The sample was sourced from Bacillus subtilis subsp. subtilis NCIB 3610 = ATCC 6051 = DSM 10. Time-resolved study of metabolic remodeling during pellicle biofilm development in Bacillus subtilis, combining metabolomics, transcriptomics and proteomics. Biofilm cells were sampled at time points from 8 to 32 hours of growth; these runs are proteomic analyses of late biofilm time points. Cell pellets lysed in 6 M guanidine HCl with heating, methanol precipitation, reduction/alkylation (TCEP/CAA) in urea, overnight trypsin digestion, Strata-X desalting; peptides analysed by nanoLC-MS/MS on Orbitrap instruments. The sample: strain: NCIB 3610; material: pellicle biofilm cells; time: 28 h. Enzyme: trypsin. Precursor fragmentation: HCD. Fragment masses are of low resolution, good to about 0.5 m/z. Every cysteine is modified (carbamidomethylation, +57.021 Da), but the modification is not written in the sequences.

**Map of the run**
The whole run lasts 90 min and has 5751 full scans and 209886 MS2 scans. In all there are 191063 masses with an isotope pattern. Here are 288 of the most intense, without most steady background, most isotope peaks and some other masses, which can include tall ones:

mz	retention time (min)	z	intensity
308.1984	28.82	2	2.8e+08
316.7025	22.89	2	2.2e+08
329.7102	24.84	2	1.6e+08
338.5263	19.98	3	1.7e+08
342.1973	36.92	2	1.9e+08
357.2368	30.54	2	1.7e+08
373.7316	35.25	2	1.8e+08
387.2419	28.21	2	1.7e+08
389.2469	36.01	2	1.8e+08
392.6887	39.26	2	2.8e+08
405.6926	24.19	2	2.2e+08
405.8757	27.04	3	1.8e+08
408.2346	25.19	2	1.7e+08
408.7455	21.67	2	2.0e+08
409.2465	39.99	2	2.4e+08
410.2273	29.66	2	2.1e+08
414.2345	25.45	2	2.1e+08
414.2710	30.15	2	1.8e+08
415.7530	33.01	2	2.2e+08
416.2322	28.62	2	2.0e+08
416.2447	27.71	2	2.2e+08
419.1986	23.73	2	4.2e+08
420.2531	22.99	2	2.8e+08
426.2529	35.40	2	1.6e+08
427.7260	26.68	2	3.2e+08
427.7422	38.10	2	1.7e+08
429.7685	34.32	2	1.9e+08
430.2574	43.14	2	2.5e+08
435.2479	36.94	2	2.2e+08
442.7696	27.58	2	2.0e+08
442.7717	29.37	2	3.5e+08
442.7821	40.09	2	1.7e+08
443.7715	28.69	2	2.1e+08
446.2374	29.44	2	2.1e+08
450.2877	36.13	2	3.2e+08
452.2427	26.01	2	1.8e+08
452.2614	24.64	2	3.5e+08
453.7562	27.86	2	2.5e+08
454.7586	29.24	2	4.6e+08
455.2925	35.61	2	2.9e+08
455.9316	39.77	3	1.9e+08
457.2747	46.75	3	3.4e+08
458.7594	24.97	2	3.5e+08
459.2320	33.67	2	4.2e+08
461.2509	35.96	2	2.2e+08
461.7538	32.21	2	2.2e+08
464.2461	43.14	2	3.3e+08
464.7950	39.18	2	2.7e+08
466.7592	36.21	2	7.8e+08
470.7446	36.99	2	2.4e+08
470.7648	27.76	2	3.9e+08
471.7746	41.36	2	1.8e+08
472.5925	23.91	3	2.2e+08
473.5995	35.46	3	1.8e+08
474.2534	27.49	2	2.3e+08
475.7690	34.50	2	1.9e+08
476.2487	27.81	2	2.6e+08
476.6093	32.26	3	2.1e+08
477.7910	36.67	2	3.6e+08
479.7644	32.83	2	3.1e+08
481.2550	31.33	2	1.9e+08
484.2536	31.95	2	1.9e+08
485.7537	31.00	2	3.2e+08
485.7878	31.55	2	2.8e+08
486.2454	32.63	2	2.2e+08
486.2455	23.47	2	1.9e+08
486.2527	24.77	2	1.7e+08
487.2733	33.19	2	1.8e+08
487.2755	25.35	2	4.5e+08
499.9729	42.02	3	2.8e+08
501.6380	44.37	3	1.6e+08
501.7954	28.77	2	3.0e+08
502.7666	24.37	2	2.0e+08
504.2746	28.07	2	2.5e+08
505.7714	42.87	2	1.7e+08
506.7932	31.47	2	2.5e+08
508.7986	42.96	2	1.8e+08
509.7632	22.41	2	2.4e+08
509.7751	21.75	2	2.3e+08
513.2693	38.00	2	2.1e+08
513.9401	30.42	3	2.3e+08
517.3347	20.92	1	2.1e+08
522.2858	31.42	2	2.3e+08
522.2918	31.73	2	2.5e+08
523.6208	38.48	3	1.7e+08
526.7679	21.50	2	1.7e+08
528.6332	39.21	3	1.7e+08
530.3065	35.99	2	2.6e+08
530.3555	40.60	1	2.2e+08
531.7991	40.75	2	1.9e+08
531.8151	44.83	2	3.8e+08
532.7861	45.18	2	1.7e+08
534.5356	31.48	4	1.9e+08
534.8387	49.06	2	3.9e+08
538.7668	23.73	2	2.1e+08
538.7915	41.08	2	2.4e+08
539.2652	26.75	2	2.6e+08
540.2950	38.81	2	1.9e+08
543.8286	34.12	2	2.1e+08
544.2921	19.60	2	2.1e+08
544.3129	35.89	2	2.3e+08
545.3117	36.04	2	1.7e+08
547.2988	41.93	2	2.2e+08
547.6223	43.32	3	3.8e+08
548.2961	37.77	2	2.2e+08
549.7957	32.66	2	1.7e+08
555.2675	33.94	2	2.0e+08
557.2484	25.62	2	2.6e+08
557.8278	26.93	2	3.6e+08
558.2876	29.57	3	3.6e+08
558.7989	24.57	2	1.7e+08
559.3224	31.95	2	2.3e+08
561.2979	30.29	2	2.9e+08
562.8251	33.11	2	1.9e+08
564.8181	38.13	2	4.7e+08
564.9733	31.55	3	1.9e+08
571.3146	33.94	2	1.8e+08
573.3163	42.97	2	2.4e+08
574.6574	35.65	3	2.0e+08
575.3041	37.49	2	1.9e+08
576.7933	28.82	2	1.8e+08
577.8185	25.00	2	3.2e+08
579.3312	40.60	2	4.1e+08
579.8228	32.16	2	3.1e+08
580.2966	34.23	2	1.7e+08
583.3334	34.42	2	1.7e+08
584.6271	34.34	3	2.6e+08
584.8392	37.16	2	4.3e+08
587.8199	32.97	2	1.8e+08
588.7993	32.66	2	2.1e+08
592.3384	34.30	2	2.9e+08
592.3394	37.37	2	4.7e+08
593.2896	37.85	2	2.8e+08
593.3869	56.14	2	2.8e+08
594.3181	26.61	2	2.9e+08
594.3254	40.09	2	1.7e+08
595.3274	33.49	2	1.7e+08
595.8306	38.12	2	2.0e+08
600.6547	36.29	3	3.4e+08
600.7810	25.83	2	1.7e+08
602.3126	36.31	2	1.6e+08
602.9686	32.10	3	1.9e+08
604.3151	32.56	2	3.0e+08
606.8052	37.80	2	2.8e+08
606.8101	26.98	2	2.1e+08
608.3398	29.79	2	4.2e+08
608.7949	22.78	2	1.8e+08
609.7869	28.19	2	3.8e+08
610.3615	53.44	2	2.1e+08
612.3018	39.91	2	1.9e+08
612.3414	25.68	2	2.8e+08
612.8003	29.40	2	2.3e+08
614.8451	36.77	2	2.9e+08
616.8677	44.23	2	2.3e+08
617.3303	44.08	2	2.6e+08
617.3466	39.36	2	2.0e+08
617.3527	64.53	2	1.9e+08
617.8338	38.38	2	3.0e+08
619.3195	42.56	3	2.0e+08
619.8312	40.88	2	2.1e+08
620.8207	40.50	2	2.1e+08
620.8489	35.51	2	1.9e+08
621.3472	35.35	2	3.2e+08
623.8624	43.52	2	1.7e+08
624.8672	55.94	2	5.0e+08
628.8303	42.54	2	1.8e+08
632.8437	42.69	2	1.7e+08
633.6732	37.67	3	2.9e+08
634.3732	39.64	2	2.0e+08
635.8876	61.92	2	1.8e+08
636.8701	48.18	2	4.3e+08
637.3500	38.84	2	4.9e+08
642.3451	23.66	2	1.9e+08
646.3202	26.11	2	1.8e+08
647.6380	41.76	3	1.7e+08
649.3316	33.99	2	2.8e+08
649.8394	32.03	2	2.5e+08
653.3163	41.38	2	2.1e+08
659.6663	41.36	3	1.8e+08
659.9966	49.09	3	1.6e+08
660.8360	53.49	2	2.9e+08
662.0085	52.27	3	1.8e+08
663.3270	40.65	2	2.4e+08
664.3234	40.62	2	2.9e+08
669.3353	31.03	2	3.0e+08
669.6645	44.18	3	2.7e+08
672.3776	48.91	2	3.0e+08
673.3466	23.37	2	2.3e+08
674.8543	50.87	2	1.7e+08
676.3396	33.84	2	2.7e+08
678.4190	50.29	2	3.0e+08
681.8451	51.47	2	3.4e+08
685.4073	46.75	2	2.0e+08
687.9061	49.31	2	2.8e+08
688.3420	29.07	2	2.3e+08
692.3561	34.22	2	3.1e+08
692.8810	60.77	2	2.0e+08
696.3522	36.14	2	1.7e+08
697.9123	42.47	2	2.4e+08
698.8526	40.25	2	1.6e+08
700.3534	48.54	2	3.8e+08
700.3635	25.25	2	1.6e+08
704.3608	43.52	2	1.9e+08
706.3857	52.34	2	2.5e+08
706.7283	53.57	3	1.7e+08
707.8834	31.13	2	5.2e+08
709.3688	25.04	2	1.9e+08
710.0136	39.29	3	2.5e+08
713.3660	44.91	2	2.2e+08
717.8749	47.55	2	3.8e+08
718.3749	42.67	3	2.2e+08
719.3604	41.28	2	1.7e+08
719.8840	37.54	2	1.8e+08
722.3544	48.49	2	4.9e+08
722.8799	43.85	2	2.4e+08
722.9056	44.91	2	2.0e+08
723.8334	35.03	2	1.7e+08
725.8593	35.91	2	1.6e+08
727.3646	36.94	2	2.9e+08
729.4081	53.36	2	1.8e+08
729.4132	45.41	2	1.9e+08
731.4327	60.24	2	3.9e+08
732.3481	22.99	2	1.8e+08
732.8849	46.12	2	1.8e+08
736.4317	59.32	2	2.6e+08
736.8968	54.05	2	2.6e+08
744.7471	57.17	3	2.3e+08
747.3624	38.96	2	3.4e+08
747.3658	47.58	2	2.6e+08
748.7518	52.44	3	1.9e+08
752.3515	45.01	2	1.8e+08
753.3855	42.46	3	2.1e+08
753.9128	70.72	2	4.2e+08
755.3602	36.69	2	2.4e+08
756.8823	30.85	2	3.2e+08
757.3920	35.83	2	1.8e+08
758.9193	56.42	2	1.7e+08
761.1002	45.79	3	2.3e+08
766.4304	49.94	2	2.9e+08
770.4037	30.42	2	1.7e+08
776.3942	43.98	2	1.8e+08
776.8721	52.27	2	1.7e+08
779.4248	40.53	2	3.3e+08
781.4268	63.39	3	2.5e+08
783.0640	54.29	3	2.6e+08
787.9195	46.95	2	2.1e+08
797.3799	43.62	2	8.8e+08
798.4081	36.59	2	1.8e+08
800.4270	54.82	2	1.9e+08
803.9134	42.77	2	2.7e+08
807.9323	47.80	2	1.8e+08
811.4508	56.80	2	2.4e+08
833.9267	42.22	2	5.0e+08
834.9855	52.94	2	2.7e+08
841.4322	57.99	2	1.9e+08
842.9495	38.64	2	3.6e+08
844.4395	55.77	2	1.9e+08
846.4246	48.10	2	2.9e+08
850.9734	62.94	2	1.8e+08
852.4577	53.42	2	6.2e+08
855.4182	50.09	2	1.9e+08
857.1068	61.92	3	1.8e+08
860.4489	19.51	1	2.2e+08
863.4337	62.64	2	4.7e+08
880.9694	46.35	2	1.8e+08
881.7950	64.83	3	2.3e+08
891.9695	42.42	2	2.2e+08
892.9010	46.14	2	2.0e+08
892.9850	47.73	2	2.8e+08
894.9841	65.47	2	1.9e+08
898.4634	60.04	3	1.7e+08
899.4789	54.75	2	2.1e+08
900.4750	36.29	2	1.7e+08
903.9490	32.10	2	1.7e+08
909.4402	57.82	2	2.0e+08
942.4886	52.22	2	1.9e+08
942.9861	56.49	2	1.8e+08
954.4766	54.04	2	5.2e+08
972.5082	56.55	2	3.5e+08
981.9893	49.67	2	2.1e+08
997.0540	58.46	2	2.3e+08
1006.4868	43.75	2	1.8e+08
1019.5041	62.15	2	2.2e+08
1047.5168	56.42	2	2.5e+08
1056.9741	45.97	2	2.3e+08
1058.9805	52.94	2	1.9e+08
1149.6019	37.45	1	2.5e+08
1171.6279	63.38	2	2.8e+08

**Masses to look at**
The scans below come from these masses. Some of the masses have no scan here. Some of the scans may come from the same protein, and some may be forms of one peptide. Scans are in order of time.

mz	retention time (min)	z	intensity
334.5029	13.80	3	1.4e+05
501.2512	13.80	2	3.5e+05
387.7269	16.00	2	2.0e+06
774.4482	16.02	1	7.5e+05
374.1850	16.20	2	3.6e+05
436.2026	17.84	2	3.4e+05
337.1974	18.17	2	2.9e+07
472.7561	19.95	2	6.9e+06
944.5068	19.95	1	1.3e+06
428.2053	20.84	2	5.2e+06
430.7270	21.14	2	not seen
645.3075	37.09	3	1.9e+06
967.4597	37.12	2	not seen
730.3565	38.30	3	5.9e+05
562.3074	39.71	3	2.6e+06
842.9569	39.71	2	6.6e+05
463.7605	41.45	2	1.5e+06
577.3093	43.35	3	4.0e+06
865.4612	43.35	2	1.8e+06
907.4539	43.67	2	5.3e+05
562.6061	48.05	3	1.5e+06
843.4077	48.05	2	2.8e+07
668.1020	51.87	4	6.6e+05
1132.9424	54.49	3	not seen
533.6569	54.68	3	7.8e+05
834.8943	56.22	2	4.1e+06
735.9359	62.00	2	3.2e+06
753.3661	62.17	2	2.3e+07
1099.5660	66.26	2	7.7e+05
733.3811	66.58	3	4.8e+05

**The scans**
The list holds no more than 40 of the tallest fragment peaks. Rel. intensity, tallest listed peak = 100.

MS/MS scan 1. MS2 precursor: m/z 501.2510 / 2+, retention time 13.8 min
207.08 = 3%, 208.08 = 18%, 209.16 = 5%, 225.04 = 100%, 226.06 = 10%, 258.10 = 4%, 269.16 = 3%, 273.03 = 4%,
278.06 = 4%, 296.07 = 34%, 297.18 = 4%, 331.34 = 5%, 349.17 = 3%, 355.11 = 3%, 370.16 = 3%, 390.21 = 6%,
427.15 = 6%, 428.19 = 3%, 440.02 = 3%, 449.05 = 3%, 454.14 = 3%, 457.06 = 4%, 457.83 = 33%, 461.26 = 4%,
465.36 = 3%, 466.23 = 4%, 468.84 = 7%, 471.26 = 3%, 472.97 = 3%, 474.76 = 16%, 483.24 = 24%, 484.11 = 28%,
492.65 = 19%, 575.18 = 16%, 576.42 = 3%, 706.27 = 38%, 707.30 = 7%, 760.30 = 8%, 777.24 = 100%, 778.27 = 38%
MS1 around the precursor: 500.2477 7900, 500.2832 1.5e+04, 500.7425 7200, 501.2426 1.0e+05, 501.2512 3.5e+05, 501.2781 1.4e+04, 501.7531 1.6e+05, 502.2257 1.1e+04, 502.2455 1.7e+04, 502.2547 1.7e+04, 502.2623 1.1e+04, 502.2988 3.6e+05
Matched peaks:
390.21 y3
461.26 y4
575.18 y5
706.27 y6
777.24 y7
457.83 y8^2
225.04 b2
296.07 b3
427.15 b4
760.30 y7-NH3
207.08 b2-H2O
278.06 b3-H2O
707.30 y6+i
778.27 y7+i
Suggested sequence: SHAMNASKR
Reliability: 0.99
Other possibilities: nothing close
Source protein: Large ribosomal subunit protein bL28 (rpmB, P37807)

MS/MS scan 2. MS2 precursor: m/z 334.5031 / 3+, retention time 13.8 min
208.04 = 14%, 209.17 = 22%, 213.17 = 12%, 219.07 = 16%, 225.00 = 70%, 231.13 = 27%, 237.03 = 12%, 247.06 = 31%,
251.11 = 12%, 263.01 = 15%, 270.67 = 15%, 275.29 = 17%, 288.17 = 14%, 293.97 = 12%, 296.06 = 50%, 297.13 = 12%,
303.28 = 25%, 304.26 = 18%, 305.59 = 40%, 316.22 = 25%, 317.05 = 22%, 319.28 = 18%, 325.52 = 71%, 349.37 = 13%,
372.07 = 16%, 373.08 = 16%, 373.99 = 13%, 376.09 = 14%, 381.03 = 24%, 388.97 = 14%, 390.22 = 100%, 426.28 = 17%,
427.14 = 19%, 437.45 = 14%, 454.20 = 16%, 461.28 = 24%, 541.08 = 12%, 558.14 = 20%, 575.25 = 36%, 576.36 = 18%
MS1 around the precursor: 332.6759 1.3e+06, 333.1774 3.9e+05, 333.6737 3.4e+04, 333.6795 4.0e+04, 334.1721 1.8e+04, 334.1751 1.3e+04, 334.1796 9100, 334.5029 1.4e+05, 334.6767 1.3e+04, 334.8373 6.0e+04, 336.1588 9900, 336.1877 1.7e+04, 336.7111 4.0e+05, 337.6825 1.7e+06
Same neutral mass as scan 1, in a different charge state and at about the same time. The peaks in common include that scan's b2, b3, b4, y3, y4 and y5.
Matched peaks:
303.28 y2
390.22 y3
461.28 y4
231.13 y4^2
575.25 y5
288.17 y5^2
305.59 y8^3
225.00 b2
296.06 b3
427.14 b4
Suggested sequence: SHAMNASKR
Reliability: 0.99
Other possibilities: nothing close
Source protein: Large ribosomal subunit protein bL28 (rpmB, P37807)

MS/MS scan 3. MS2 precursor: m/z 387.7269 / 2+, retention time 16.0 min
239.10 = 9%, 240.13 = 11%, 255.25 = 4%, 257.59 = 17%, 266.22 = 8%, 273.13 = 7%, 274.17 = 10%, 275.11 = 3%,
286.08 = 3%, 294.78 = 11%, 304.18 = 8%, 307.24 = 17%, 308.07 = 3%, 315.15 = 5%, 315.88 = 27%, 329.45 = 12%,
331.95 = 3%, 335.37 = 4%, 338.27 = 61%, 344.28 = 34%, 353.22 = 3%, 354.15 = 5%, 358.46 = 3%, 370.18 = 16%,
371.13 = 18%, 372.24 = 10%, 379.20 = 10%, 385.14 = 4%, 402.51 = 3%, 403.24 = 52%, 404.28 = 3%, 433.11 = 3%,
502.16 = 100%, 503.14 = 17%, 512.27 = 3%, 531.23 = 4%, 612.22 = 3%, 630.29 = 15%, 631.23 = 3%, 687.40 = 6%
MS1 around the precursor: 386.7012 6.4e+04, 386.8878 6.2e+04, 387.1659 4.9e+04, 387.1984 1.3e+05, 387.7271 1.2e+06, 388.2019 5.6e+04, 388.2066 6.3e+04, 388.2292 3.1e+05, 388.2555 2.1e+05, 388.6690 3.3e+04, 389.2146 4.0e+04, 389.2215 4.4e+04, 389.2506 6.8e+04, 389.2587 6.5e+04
Matched peaks:
274.17 y2
403.24 y3
502.16 y4
630.29 y5
315.88 y5^2
687.40 y6
344.28 y6^2
273.13 b3
372.24 b4
385.14 y3-H2O
255.25 b3-H2O
354.15 b4-H2O
404.28 y3+i
503.14 y4+i
631.23 y5+i
Suggested sequence: SGKVERV
Reliability: 0.99
Other possibilities: nothing close
Source protein: Large ribosomal subunit protein bL28 (rpmB, P37807)

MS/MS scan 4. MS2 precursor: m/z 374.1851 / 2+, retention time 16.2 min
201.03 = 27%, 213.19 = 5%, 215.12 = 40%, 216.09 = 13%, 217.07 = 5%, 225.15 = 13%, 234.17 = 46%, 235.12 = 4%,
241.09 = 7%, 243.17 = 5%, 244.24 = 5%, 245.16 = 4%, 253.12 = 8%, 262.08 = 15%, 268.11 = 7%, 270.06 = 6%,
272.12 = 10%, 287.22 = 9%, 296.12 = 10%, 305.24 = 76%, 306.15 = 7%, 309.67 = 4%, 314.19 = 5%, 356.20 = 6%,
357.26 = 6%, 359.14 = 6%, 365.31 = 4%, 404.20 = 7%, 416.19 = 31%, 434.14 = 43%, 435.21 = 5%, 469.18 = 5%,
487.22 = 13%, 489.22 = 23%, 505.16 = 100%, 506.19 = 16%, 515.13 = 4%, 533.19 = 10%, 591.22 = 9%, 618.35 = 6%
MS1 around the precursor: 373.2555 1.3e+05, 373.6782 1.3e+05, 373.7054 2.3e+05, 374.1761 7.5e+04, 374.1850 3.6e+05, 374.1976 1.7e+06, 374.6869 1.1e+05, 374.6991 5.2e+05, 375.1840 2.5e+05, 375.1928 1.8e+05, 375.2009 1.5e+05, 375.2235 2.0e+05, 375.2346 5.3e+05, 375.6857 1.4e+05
Matched peaks:
262.08 y2
434.14 y4
505.16 y5
253.12 y5^2
243.17 b3
314.19 b4
487.22 y5-H2O
225.15 b3-H2O
296.12 b4-H2O
469.18 b6-NH3
215.12 a3
435.21 y4+i
506.19 y5+i
Suggested sequence: GGQATADK
Reliability: 0.55
Other possibilities: nothing close
Source protein: DNA 5'-3' helicase (zpcS, S5DW55), if the peptide is right

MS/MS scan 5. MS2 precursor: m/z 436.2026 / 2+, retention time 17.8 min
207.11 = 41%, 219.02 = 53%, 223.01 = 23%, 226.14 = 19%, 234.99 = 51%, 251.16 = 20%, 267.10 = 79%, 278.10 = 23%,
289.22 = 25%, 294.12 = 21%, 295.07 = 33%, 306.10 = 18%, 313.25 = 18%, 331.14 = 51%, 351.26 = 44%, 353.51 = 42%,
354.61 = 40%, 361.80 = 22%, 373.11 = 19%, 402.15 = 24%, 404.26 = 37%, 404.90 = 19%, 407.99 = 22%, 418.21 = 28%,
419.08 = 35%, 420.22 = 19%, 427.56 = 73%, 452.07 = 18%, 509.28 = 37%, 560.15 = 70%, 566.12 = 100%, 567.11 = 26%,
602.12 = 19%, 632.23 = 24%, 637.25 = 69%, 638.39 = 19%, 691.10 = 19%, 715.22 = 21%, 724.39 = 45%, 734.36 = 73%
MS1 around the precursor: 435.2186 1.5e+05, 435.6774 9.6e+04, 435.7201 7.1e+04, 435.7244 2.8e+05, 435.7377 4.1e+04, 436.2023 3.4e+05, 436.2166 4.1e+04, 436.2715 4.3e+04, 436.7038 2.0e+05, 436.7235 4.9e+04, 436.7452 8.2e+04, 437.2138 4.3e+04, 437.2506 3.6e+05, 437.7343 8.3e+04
Matched peaks:
294.12 y2
351.26 y3
452.07 y4
509.28 y5
566.12 y6
637.25 y7
724.39 y8
234.99 b2
306.10 b3
402.15 b5-H2O
207.11 a2
278.10 a3
427.56 prec-H2O^2
567.11 y6+i
638.39 y7+i
Suggested sequence: M(+15.99)SAGGTGFK
Reliability: 0.99
Other possibilities: nothing close
Source protein: Argininosuccinate lyase (argH, O34858)

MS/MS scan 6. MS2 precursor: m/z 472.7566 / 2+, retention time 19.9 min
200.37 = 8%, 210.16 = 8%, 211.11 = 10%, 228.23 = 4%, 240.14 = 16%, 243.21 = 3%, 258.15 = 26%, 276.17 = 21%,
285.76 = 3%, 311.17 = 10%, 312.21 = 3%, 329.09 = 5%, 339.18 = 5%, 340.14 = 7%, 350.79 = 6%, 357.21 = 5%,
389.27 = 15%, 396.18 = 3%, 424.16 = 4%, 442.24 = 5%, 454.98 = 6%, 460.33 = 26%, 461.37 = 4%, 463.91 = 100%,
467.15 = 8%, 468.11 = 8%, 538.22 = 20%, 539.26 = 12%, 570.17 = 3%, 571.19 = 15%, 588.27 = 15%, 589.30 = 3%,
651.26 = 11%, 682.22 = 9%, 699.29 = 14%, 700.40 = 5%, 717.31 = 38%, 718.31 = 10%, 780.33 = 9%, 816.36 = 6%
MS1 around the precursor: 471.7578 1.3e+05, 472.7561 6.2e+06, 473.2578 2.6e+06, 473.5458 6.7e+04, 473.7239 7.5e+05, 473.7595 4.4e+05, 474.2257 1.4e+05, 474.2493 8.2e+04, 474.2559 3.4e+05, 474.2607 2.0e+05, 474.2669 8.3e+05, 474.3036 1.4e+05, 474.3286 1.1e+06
Matched peaks:
276.17 y2
389.27 y3
460.33 y4
588.27 y5
717.31 y6
816.36 y7
228.23 b2
357.21 b3
258.15 y2-H2O
442.24 y4-H2O
699.29 y6-H2O
210.16 b2-H2O
211.11 b2-NH3
339.18 b3-H2O
340.14 b3-NH3
467.15 b4-H2O
538.22 b5-H2O
651.26 b6-H2O
780.33 b7-H2O
463.91 prec-H2O^2
461.37 y4+i
589.30 y5+i
718.31 y6+i
Suggested sequence: QVEQALEK
Reliability: 0.99
Other possibilities: nothing close
Source protein: Argininosuccinate lyase (argH, O34858)

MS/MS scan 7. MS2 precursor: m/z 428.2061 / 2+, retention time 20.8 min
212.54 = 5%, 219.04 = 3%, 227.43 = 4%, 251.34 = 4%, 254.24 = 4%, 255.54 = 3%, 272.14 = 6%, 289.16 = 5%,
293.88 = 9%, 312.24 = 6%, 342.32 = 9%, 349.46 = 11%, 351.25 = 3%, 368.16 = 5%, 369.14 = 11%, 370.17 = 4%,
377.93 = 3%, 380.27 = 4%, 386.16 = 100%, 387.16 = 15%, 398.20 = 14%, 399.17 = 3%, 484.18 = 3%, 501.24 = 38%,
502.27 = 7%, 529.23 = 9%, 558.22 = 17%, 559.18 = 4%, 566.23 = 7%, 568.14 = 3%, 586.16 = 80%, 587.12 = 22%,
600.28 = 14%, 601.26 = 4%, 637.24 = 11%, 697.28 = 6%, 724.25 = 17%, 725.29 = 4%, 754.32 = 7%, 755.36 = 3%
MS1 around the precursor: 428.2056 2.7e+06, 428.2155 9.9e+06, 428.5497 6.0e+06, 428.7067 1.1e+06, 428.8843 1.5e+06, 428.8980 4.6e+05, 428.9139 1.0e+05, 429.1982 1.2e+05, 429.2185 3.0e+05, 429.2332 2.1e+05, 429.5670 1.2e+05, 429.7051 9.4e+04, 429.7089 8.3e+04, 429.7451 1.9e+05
Relative to scan 5, the neutral mass is about 15.99 Da lighter. Shared peaks include scan 5's y2, y3, y6, y7 and y8. Shifted by that mass: scan 5's b2 to 219.04.
Matched peaks:
293.88 y2
351.25 y3
566.23 y6
637.24 y7
724.25 y8
219.04 b2
272.14 b3-H2O
386.16 b5-H2O
387.16 b5-H2O+i
725.29 y8+i
Suggested sequence: MSAGGTGFK
Reliability: 0.99
Other possibilities: nothing close
Source protein: Argininosuccinate lyase (argH, O34858)

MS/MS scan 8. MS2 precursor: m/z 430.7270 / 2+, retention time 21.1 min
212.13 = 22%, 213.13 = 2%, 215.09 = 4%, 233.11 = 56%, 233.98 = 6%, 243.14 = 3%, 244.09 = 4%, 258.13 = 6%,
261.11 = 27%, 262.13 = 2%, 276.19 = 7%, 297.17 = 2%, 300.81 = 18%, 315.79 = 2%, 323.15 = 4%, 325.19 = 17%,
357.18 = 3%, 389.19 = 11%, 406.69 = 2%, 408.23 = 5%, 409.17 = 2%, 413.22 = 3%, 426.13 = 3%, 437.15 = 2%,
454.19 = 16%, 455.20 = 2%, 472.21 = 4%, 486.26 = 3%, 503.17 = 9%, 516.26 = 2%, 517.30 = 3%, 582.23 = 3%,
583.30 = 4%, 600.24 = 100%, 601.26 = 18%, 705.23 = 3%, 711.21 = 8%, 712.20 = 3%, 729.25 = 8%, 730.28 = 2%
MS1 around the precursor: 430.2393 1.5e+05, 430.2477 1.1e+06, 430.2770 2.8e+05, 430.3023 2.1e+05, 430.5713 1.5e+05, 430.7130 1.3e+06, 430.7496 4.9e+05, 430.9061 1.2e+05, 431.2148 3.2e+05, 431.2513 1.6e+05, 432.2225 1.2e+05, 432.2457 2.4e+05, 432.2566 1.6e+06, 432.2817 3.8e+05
Matched peaks:
261.11 y2
389.19 y3
517.30 y4
472.21 b4
600.24 b5
244.09 y2-NH3
300.81 y5-H2O^2
729.25 y6-H2O
454.19 b4-H2O
582.23 b5-H2O
583.30 b5-NH3
215.09 a2
Suggested sequence: LETQQNK
Reliability: 0.95
Other possibilities: nothing close
Source protein: SPbeta prophage-derived uncharacterized protein YosX (yosX, P68583)

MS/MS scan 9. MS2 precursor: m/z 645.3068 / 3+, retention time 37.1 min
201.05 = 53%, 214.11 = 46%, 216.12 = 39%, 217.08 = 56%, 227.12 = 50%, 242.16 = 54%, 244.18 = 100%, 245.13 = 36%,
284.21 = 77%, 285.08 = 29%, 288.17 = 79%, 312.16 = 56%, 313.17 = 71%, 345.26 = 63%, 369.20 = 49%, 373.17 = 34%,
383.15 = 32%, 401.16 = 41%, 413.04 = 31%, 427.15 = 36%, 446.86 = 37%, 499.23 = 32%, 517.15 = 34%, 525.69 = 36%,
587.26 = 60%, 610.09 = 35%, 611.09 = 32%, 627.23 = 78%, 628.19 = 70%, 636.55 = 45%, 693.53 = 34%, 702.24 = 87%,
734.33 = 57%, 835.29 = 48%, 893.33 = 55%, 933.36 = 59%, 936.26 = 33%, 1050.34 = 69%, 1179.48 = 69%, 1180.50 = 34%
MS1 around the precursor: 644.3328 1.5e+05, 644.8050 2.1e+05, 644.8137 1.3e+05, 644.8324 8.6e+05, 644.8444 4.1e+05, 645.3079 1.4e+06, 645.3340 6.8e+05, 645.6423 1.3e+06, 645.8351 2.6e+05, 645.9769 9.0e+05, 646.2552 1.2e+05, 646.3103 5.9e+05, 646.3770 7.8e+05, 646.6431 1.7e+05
Matched peaks:
427.15 y3
214.11 y3^2
587.26 y4
734.33 y5
835.29 y6
936.26 y7
1050.34 y8
525.69 y8^2
1179.48 y9
201.05 b2
401.16 b4
312.16 b3-H2O
383.15 b4-H2O
1180.50 y9+i
Suggested sequence: LSEALQLENTTFCHDR
Reliability: 0.99
Other possibilities: nothing close
Source protein: Ribosomal RNA small subunit methyltransferase G (rsmG, P25813)

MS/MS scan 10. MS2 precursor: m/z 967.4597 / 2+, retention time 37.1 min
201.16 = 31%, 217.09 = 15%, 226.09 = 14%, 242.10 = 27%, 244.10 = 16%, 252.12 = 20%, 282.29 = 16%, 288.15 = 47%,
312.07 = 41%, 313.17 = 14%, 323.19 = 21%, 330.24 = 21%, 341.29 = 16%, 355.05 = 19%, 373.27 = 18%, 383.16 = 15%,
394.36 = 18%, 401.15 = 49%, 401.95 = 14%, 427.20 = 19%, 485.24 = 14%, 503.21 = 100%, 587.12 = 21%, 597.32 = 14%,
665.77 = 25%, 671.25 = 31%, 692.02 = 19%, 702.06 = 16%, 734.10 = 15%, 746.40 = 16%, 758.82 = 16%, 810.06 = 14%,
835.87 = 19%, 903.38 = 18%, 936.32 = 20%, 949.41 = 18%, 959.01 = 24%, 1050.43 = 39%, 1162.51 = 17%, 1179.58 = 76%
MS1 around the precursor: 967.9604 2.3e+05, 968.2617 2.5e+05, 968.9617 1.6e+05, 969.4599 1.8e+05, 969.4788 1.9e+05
The same neutral mass as scan 9, at another charge and at about the same time. Recurring here: scan 9's b2, b4, y3, y4, y5, y7, y8 and y9.
Matched peaks:
427.20 y3
587.12 y4
734.10 y5
936.32 y7
1050.43 y8
1179.58 y9
201.16 b2
330.24 b3
401.15 b4
1162.51 y9-NH3
312.07 b3-H2O
383.16 b4-H2O
373.27 a4
Suggested sequence: LSEALQLENTTFCHDR
Reliability: 0.99
Other possibilities: nothing close
Source protein: Ribosomal RNA small subunit methyltransferase G (rsmG, P25813)

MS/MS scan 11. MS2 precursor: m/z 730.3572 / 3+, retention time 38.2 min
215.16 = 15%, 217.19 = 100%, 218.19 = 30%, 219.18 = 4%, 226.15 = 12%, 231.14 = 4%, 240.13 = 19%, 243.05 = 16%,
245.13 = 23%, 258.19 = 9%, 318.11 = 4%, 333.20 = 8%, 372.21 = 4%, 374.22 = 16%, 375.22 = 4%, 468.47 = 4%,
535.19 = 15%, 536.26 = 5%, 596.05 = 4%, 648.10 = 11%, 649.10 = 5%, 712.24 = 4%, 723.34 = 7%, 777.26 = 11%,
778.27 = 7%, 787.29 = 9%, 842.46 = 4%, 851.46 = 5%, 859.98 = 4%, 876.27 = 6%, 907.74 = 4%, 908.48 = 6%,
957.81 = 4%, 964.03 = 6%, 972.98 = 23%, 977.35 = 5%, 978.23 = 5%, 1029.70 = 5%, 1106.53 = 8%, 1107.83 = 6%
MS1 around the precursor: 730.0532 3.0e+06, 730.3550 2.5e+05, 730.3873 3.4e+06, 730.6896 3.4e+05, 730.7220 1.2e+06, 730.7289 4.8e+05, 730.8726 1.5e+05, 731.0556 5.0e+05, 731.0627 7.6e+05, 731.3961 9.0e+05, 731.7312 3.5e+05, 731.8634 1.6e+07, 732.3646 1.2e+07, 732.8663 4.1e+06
Matched peaks: -
Suggested sequence: not identified

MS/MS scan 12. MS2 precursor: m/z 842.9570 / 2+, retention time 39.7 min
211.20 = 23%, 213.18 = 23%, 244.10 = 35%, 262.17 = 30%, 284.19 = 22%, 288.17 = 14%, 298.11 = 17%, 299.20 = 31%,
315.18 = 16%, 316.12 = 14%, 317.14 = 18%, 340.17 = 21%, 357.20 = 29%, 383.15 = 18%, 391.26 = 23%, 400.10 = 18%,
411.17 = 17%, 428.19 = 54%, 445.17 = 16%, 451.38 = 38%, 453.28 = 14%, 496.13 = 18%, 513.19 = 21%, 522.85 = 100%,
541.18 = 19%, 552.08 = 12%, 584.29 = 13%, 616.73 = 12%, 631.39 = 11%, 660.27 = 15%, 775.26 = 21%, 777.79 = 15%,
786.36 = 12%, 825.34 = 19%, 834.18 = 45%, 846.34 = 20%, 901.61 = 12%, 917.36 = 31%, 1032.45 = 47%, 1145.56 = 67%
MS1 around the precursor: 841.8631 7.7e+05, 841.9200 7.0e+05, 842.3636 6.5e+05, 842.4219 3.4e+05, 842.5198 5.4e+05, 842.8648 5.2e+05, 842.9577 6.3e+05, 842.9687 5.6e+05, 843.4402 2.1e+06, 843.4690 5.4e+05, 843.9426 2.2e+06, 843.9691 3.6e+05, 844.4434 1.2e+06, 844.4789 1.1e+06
Matched peaks:
288.17 y2
631.39 y5
901.61 y7
451.38 y7^2
616.73 y10^2
786.36 y13^2
211.20 b2
453.28 b4
584.29 b10^2
834.18 prec-H2O^2
Suggested sequence: LPIEESDRNIMVIR
Reliability: 0.99
Other possibilities: nothing close
Source protein: Ribosomal RNA small subunit methyltransferase G (rsmG, P25813)

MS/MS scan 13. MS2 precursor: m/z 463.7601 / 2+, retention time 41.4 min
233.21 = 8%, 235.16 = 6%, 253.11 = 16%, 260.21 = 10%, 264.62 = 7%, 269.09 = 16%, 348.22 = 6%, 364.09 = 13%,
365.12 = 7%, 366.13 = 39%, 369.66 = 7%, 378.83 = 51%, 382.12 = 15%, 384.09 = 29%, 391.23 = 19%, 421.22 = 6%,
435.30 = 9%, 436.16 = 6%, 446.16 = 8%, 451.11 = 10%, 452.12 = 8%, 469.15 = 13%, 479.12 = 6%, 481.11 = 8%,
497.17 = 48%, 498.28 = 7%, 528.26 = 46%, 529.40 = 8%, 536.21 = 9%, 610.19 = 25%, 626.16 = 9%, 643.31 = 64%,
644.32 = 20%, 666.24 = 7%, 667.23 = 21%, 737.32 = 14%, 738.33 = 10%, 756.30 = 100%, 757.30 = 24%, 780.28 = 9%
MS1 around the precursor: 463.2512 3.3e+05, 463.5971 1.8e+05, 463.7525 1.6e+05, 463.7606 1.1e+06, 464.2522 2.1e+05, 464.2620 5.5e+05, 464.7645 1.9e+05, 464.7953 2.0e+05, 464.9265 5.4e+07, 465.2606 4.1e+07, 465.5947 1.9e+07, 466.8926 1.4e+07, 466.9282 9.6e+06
Matched peaks: -
Suggested sequence: unknown

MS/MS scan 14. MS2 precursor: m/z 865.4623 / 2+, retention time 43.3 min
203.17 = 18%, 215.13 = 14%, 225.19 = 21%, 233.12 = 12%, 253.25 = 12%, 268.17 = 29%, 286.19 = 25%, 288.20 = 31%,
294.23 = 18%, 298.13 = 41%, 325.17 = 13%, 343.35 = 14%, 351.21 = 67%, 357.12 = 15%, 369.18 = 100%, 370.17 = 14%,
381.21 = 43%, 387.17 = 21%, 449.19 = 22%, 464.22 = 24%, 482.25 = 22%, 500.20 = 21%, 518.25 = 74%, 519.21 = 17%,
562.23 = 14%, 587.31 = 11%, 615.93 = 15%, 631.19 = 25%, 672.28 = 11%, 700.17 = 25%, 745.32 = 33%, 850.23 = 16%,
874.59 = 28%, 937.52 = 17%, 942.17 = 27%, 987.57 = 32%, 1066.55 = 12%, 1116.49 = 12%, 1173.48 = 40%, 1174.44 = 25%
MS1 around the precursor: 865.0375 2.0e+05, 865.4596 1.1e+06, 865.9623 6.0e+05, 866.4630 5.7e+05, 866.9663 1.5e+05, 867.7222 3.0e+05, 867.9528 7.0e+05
Matched peaks:
294.23 y2
381.21 y3
518.25 y4
631.19 y5
745.32 y6
874.59 y7
987.57 y8
1116.49 y9
1173.48 y10
587.31 y10^2
615.93 y11^2
672.28 y12^2
286.19 b3
387.17 b4
500.20 b5
268.17 b3-H2O
369.18 b4-H2O
482.25 b5-H2O
370.17 b4-H2O+i
519.21 y4+i
1174.44 y10+i
Suggested sequence: AITTLGGELENIHSFK
Reliability: 0.99
Other possibilities: nothing close
Source protein: Ribosomal RNA small subunit methyltransferase G (rsmG, P25813)

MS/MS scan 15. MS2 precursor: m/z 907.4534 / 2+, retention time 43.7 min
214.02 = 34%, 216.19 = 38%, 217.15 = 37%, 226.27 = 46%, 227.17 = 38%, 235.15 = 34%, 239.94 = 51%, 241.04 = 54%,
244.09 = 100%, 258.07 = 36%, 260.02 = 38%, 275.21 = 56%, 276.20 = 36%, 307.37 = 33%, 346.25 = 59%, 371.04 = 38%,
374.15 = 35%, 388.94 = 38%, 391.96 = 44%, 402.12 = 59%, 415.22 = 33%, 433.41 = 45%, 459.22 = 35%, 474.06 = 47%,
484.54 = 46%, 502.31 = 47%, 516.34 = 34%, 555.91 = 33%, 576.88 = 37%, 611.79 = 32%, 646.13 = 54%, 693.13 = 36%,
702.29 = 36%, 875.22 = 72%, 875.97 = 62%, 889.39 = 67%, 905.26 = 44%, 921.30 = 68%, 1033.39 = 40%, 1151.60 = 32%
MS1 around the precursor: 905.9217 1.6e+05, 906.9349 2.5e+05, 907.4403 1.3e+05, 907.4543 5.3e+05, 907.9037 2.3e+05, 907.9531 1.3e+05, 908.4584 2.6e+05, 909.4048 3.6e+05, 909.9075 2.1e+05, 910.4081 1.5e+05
Matched peaks:
275.21 y2
346.25 y3
459.22 y4
921.30 y8
1151.60 y10
611.79 y11^2
244.09 b2
374.15 b3-NH3
216.19 a2
Suggested sequence: QDFSNATELADYLAKK
Reliability: 0.90
Other possibilities: nothing close
Source protein: Argininosuccinate lyase (argH, O34858)

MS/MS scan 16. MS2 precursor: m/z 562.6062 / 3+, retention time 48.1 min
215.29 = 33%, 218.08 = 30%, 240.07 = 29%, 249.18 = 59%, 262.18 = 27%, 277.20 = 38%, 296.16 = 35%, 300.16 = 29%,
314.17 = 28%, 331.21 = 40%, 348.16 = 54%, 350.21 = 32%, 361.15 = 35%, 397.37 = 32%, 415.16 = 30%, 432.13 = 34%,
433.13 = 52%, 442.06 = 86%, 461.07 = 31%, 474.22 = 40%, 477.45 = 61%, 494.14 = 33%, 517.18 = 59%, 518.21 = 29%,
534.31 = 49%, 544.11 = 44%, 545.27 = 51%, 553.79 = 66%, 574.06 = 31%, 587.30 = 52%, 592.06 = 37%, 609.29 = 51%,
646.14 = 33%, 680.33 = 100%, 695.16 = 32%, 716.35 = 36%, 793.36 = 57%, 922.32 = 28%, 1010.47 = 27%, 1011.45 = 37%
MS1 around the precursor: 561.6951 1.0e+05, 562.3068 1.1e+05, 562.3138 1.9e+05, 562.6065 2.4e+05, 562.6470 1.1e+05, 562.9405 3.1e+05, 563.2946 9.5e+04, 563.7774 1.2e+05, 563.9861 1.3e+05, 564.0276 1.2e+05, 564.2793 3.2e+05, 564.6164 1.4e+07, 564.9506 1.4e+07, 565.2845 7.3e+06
Against scan 15, this peptide measures about 128.10 Da lighter. Moved by the same mass: that scan's y3 to 218.08 (y2 here), y4 to 331.21 (y3 here), y8 to 793.36 (y7 here).
Matched peaks:
218.08 y2
331.21 y3
494.14 y4
609.29 y5
680.33 y6
793.36 y7
397.37 y7^2
922.32 y8
240.07 b4^2
314.17 y3-NH3
Suggested sequence: QDFSNATELADYLAK
Reliability: 0.99
Other possibilities: nothing close
Source protein: Argininosuccinate lyase (argH, O34858)

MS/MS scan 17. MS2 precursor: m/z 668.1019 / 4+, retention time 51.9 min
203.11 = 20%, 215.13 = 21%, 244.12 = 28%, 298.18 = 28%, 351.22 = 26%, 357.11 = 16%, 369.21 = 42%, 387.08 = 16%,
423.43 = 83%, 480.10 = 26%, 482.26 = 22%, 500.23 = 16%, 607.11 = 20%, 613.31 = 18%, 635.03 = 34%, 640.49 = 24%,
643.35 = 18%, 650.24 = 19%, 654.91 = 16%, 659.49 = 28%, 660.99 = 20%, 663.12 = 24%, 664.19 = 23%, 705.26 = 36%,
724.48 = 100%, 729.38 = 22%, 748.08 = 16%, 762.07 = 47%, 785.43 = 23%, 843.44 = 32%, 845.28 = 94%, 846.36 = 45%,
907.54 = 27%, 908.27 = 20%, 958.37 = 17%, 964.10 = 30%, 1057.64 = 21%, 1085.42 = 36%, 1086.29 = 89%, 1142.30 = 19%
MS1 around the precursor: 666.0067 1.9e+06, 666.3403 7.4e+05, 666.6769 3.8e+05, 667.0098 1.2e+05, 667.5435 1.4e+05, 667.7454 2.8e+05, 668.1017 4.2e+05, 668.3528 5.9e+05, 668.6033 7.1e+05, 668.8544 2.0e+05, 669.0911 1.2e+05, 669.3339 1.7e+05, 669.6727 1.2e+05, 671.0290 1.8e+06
Relative to scan 14, the neutral mass is about 939.47 Da heavier. Recurring here: scan 14's b4 and b5. Shifted by that mass, divided by the ion's charge: scan 14's y11^2 to 1085.42 (y19^2 here), y12^2 to 1142.30 (y20^2 here).
Matched peaks:
635.03 y5
748.08 y6
845.28 y7
423.43 y7^2
958.37 y8
1086.29 y9
660.99 y11^2
729.38 y12^2
843.44 y14^2
907.54 y15^2
964.10 y16^2
705.26 y18^3
1085.42 y19^2
1142.30 y20^2
387.08 b4
500.23 b5
607.11 b12^2
482.26 b5-H2O
846.36 y7+i
Suggested sequence: AITTLGGELENIHSFKLPIEESDR
Reliability: 0.99
Other possibilities: nothing close
Source protein: Ribosomal RNA small subunit methyltransferase G (rsmG, P25813)

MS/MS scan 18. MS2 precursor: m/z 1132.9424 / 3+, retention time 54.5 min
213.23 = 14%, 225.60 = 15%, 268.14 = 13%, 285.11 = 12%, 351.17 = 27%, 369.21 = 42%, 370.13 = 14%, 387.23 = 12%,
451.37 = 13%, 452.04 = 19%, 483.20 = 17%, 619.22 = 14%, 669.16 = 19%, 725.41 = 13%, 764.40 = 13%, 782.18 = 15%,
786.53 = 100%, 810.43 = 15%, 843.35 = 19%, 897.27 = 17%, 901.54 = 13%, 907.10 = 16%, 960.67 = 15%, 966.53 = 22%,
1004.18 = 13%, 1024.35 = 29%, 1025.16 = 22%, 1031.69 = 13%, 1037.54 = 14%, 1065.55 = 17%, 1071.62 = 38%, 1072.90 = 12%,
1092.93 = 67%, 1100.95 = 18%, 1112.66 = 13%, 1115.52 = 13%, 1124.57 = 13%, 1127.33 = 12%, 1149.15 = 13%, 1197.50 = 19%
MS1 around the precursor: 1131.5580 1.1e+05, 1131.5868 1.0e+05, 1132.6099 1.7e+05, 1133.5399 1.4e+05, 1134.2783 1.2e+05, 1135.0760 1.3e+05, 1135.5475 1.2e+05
Matched peaks:
901.54 y7
451.37 y7^2
786.53 y13^2
907.10 y15^2
1024.35 y17^2
1092.93 y18^2
1149.15 y19^2
966.53 y25^3
1071.62 y28^3
268.14 b3-H2O
725.41 b8-H2O
369.21 y3-H2O or b4-H2O
387.23 y3 or b4
1004.18 y26^3 or b27^3
Suggested sequence: AITTLGGELENIHSFKLPIEESDRNIMVIR as its M+1 isotope
Reliability: 0.85
Other possibilities: nothing close
Source protein: Ribosomal RNA small subunit methyltransferase G (rsmG, P25813)

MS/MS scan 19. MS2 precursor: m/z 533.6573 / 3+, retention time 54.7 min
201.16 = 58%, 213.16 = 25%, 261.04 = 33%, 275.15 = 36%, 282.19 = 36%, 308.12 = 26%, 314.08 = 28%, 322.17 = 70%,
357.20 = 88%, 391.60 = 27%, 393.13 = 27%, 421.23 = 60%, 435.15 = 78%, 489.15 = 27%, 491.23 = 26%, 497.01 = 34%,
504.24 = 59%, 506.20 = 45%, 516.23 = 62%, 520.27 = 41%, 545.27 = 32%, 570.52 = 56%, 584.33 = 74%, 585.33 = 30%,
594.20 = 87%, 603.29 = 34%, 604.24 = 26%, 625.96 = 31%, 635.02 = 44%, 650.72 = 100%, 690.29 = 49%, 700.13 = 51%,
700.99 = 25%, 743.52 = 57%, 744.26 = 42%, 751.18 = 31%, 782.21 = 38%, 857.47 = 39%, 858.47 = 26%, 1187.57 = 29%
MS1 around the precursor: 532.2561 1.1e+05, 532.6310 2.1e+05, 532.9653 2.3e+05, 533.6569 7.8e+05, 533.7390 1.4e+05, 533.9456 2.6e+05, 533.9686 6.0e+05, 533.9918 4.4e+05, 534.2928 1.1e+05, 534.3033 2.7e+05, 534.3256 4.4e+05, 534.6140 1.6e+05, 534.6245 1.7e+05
Matched peaks:
275.15 y2
584.33 y5
857.47 y7
594.20 y10^2
650.72 y11^2
700.13 y12^2
743.52 y13^2
201.16 b2
282.19 b3-H2O
585.33 y5+i
858.47 y7+i
Suggested sequence: LSVLSELCLPLVKK
Reliability: 0.99
Other possibilities: nothing close
Source protein: Ribosomal RNA small subunit methyltransferase G (rsmG, P25813)

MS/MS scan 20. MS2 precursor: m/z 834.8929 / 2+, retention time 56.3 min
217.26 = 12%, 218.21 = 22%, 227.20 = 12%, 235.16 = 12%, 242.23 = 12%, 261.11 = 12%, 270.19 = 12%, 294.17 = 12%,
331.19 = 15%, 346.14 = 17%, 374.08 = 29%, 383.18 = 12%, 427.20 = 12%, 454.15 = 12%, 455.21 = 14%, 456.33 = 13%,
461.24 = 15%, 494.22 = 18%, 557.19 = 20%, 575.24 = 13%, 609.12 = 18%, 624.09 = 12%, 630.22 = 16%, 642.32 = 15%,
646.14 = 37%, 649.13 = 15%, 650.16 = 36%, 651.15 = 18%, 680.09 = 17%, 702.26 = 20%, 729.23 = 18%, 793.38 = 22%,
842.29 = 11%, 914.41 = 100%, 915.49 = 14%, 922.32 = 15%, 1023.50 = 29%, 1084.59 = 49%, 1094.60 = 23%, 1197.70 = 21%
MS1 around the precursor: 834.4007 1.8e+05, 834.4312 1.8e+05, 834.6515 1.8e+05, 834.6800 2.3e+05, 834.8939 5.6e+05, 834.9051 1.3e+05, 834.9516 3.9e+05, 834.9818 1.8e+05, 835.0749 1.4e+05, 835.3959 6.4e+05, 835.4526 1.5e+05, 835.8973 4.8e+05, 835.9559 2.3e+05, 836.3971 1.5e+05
Relative to scan 16, the neutral mass is about 17.03 Da lighter. Shared peaks include scan 16's y2, y3, y4, y5, y6, y7 and y8.
Matched peaks:
218.21 y2
331.19 y3
494.22 y4
609.12 y5
680.09 y6
793.38 y7
922.32 y8
1023.50 y9
1094.60 y10
227.20 b2
374.08 b3
461.24 b4
575.24 b5
646.14 b6
557.19 b5-H2O
729.23 b7-H2O
346.14 a3
Suggested sequence: (-17.03)-QDFSNATELADYLAK
Reliability: 0.99
Other possibilities: nothing close
Source protein: Argininosuccinate lyase (argH, O34858)

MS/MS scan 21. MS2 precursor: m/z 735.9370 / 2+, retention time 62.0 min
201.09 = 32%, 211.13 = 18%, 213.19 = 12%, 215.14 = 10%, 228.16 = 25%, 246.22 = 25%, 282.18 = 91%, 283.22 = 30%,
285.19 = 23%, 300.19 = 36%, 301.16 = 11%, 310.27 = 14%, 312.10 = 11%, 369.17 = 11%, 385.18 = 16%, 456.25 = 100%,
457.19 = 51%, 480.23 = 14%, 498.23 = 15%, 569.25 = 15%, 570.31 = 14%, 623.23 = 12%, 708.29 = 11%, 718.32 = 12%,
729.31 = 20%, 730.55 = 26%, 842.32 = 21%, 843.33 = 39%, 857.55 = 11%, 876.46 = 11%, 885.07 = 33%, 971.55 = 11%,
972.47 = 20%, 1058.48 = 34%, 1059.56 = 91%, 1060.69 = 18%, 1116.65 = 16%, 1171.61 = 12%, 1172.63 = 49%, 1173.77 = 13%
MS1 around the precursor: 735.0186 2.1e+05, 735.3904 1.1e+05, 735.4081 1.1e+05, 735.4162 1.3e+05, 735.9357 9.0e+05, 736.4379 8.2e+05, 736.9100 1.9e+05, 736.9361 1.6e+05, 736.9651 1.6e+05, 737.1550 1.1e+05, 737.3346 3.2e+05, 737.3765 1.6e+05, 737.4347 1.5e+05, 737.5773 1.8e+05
Against scan 19, this peptide measures about 128.09 Da lighter. The peaks in common include that scan's b2. Shifted by that mass: scan 19's y5 to 456.25 (y4 here), y7 to 729.31 (y6 here).
Matched peaks:
246.22 y2
456.25 y4
569.25 y5
729.31 y6
842.32 y7
971.55 y8
1058.48 y9
1171.61 y10
201.09 b2
300.19 b3
228.16 y2-H2O
282.18 b3-H2O
385.18 a4
Suggested sequence: LSVLSELCLPLVK
Reliability: 0.99
Other possibilities: nothing close
Source protein: Ribosomal RNA small subunit methyltransferase G (rsmG, P25813)

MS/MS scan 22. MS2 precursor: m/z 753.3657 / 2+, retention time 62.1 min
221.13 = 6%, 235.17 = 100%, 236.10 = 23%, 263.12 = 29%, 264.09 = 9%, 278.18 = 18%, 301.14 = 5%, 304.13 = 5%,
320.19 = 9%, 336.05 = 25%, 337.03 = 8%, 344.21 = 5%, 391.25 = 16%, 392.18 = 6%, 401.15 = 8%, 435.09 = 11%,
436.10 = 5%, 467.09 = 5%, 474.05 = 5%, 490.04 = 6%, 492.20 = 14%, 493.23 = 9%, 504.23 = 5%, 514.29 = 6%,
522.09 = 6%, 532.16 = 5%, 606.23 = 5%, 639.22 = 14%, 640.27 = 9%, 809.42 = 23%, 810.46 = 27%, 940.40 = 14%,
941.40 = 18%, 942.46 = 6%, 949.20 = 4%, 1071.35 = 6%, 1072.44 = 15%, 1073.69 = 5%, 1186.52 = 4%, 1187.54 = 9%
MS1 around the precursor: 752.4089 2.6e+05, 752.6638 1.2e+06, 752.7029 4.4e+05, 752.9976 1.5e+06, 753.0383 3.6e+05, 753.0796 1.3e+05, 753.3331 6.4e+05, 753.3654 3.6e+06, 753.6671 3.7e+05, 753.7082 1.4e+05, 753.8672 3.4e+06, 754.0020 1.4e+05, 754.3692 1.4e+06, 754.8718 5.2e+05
Matched peaks:
278.18 y2
391.25 y3
492.20 y4
639.22 y5
809.42 y7
940.40 y8
1071.35 y9
1186.52 y10
263.12 b2
320.19 b3
435.09 b4
235.17 a2
Suggested sequence: VYGDMMGLFTIMK
Reliability: 0.99
Other possibilities: nothing close
Source protein: Argininosuccinate lyase (argH, O34858)

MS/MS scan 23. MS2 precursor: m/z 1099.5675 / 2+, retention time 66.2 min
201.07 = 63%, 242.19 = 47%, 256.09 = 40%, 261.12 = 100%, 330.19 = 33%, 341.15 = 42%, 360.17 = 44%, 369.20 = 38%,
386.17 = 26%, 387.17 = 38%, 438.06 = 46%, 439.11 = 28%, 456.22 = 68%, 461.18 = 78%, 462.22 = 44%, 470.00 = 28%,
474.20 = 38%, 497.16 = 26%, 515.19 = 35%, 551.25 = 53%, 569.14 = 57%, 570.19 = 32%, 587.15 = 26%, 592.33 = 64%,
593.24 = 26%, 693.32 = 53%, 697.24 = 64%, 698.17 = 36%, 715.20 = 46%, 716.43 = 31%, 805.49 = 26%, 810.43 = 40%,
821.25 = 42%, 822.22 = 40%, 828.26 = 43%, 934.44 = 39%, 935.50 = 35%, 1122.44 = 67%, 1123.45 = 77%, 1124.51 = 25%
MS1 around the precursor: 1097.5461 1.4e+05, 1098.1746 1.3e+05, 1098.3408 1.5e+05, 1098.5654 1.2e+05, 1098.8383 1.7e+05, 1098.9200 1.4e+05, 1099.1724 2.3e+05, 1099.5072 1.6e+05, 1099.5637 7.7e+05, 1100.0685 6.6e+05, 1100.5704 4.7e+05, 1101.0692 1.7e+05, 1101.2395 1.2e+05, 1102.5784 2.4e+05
Matched peaks:
261.12 y2
360.17 y3
461.18 y4
592.33 y5
693.32 y6
821.25 y7
934.44 y8
1122.44 y10
201.07 b2
330.19 b3
387.17 b4
474.20 b5
587.15 b6
715.20 b7
828.26 b8
369.20 b4-H2O
456.22 b5-H2O
697.24 b7-H2O
810.43 b8-H2O
593.24 y5+i
698.17 b7-H2O+i
Suggested sequence: TVEGSLQIFTGMIQTMTVNK
Reliability: 0.99
Other possibilities: nothing close
Source protein: Argininosuccinate lyase (argH, O34858)

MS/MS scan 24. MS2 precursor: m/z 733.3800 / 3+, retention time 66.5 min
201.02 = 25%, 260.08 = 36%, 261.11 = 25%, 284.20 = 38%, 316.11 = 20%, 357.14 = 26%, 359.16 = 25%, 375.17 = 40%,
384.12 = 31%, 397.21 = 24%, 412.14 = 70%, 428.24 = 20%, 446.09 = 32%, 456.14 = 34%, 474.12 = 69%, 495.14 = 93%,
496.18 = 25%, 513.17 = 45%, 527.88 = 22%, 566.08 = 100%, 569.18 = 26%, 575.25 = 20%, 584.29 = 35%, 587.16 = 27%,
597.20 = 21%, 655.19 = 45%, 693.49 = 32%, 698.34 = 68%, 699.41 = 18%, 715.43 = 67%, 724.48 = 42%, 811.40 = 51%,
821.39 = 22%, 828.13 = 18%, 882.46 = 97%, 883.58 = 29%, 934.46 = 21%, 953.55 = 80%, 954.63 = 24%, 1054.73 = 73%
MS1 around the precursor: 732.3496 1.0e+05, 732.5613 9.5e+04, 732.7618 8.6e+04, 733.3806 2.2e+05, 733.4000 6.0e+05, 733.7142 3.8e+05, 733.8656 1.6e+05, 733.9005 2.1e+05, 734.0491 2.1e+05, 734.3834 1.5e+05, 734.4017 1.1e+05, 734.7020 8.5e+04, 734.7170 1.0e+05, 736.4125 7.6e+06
The same neutral mass as scan 23, at another charge and at about the same time. The peaks in common include scan 23's b2, b5, b6, b7, y6, y7 and y8.
Matched peaks:
693.49 y6
821.39 y7
934.46 y8
201.02 b2
474.12 b5
587.16 b6
715.43 b7
575.25 y5-NH3
569.18 b6-H2O
359.16 a4
Suggested sequence: TVEGSLQIFTGMIQTMTVNK
Reliability: 0.90
Other possibilities: nothing close
Source protein: Argininosuccinate lyase (argH, O34858)

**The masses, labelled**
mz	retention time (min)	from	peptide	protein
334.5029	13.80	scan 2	SHAMNASKR	rpmB
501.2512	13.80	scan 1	SHAMNASKR	rpmB
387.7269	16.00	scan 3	SGKVERV	rpmB
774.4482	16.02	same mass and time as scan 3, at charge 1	SGKVERV	rpmB
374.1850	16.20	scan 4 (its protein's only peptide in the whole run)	GGQATADK (uncertain)	zpcS, if the peptide is right (rests on one peptide)
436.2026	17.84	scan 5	M(+15.99)SAGGTGFK	argH
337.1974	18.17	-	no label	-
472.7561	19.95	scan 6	QVEQALEK	argH
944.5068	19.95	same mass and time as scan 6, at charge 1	QVEQALEK	argH
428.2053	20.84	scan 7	MSAGGTGFK	argH
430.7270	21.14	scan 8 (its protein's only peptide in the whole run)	LETQQNK	yosX (rests on one peptide)
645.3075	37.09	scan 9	LSEALQLENTTFCHDR	rsmG
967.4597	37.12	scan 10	LSEALQLENTTFCHDR	rsmG
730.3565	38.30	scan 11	no label	-
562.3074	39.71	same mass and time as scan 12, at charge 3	LPIEESDRNIMVIR	rsmG
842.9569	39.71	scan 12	LPIEESDRNIMVIR	rsmG
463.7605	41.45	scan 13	no label	-
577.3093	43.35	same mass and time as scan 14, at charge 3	AITTLGGELENIHSFK	rsmG
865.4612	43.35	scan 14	AITTLGGELENIHSFK	rsmG
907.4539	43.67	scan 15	QDFSNATELADYLAKK	argH
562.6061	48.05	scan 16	QDFSNATELADYLAK	argH
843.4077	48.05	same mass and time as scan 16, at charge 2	QDFSNATELADYLAK	argH
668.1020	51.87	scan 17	AITTLGGELENIHSFKLPIEESDR	rsmG
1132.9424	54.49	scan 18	AITTLGGELENIHSFKLPIEESDRNIMVIR as its M+1 isotope	rsmG
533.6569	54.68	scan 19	LSVLSELCLPLVKK	rsmG
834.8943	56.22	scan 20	(-17.03)-QDFSNATELADYLAK	argH
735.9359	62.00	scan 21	LSVLSELCLPLVK	rsmG
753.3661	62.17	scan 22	VYGDMMGLFTIMK	argH
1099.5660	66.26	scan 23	TVEGSLQIFTGMIQTMTVNK	argH
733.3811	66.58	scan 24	TVEGSLQIFTGMIQTMTVNK	argH

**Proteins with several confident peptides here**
- Scans 1, 2 and 3: 2 peptides of Large ribosomal subunit protein bL28 (rpmB, P37807). These scans cover residues 19-27 and 56-62 of its 62 residues.
- Scans 5, 6, 7, 15, 16, 20, 22, 23 and 24: 6 peptides of Argininosuccinate lyase (argH, O34858). These scans cover residues 299-311, 334-353, 362-377 and 435-451 of its 461 residues.
- Scans 9, 10, 12, 14, 17, 18, 19 and 21: 7 peptides of Ribosomal RNA small subunit methyltransferase G (rsmG, P25813). These scans cover residues 112-127, 152-165 and 187-216 of its 239 residues.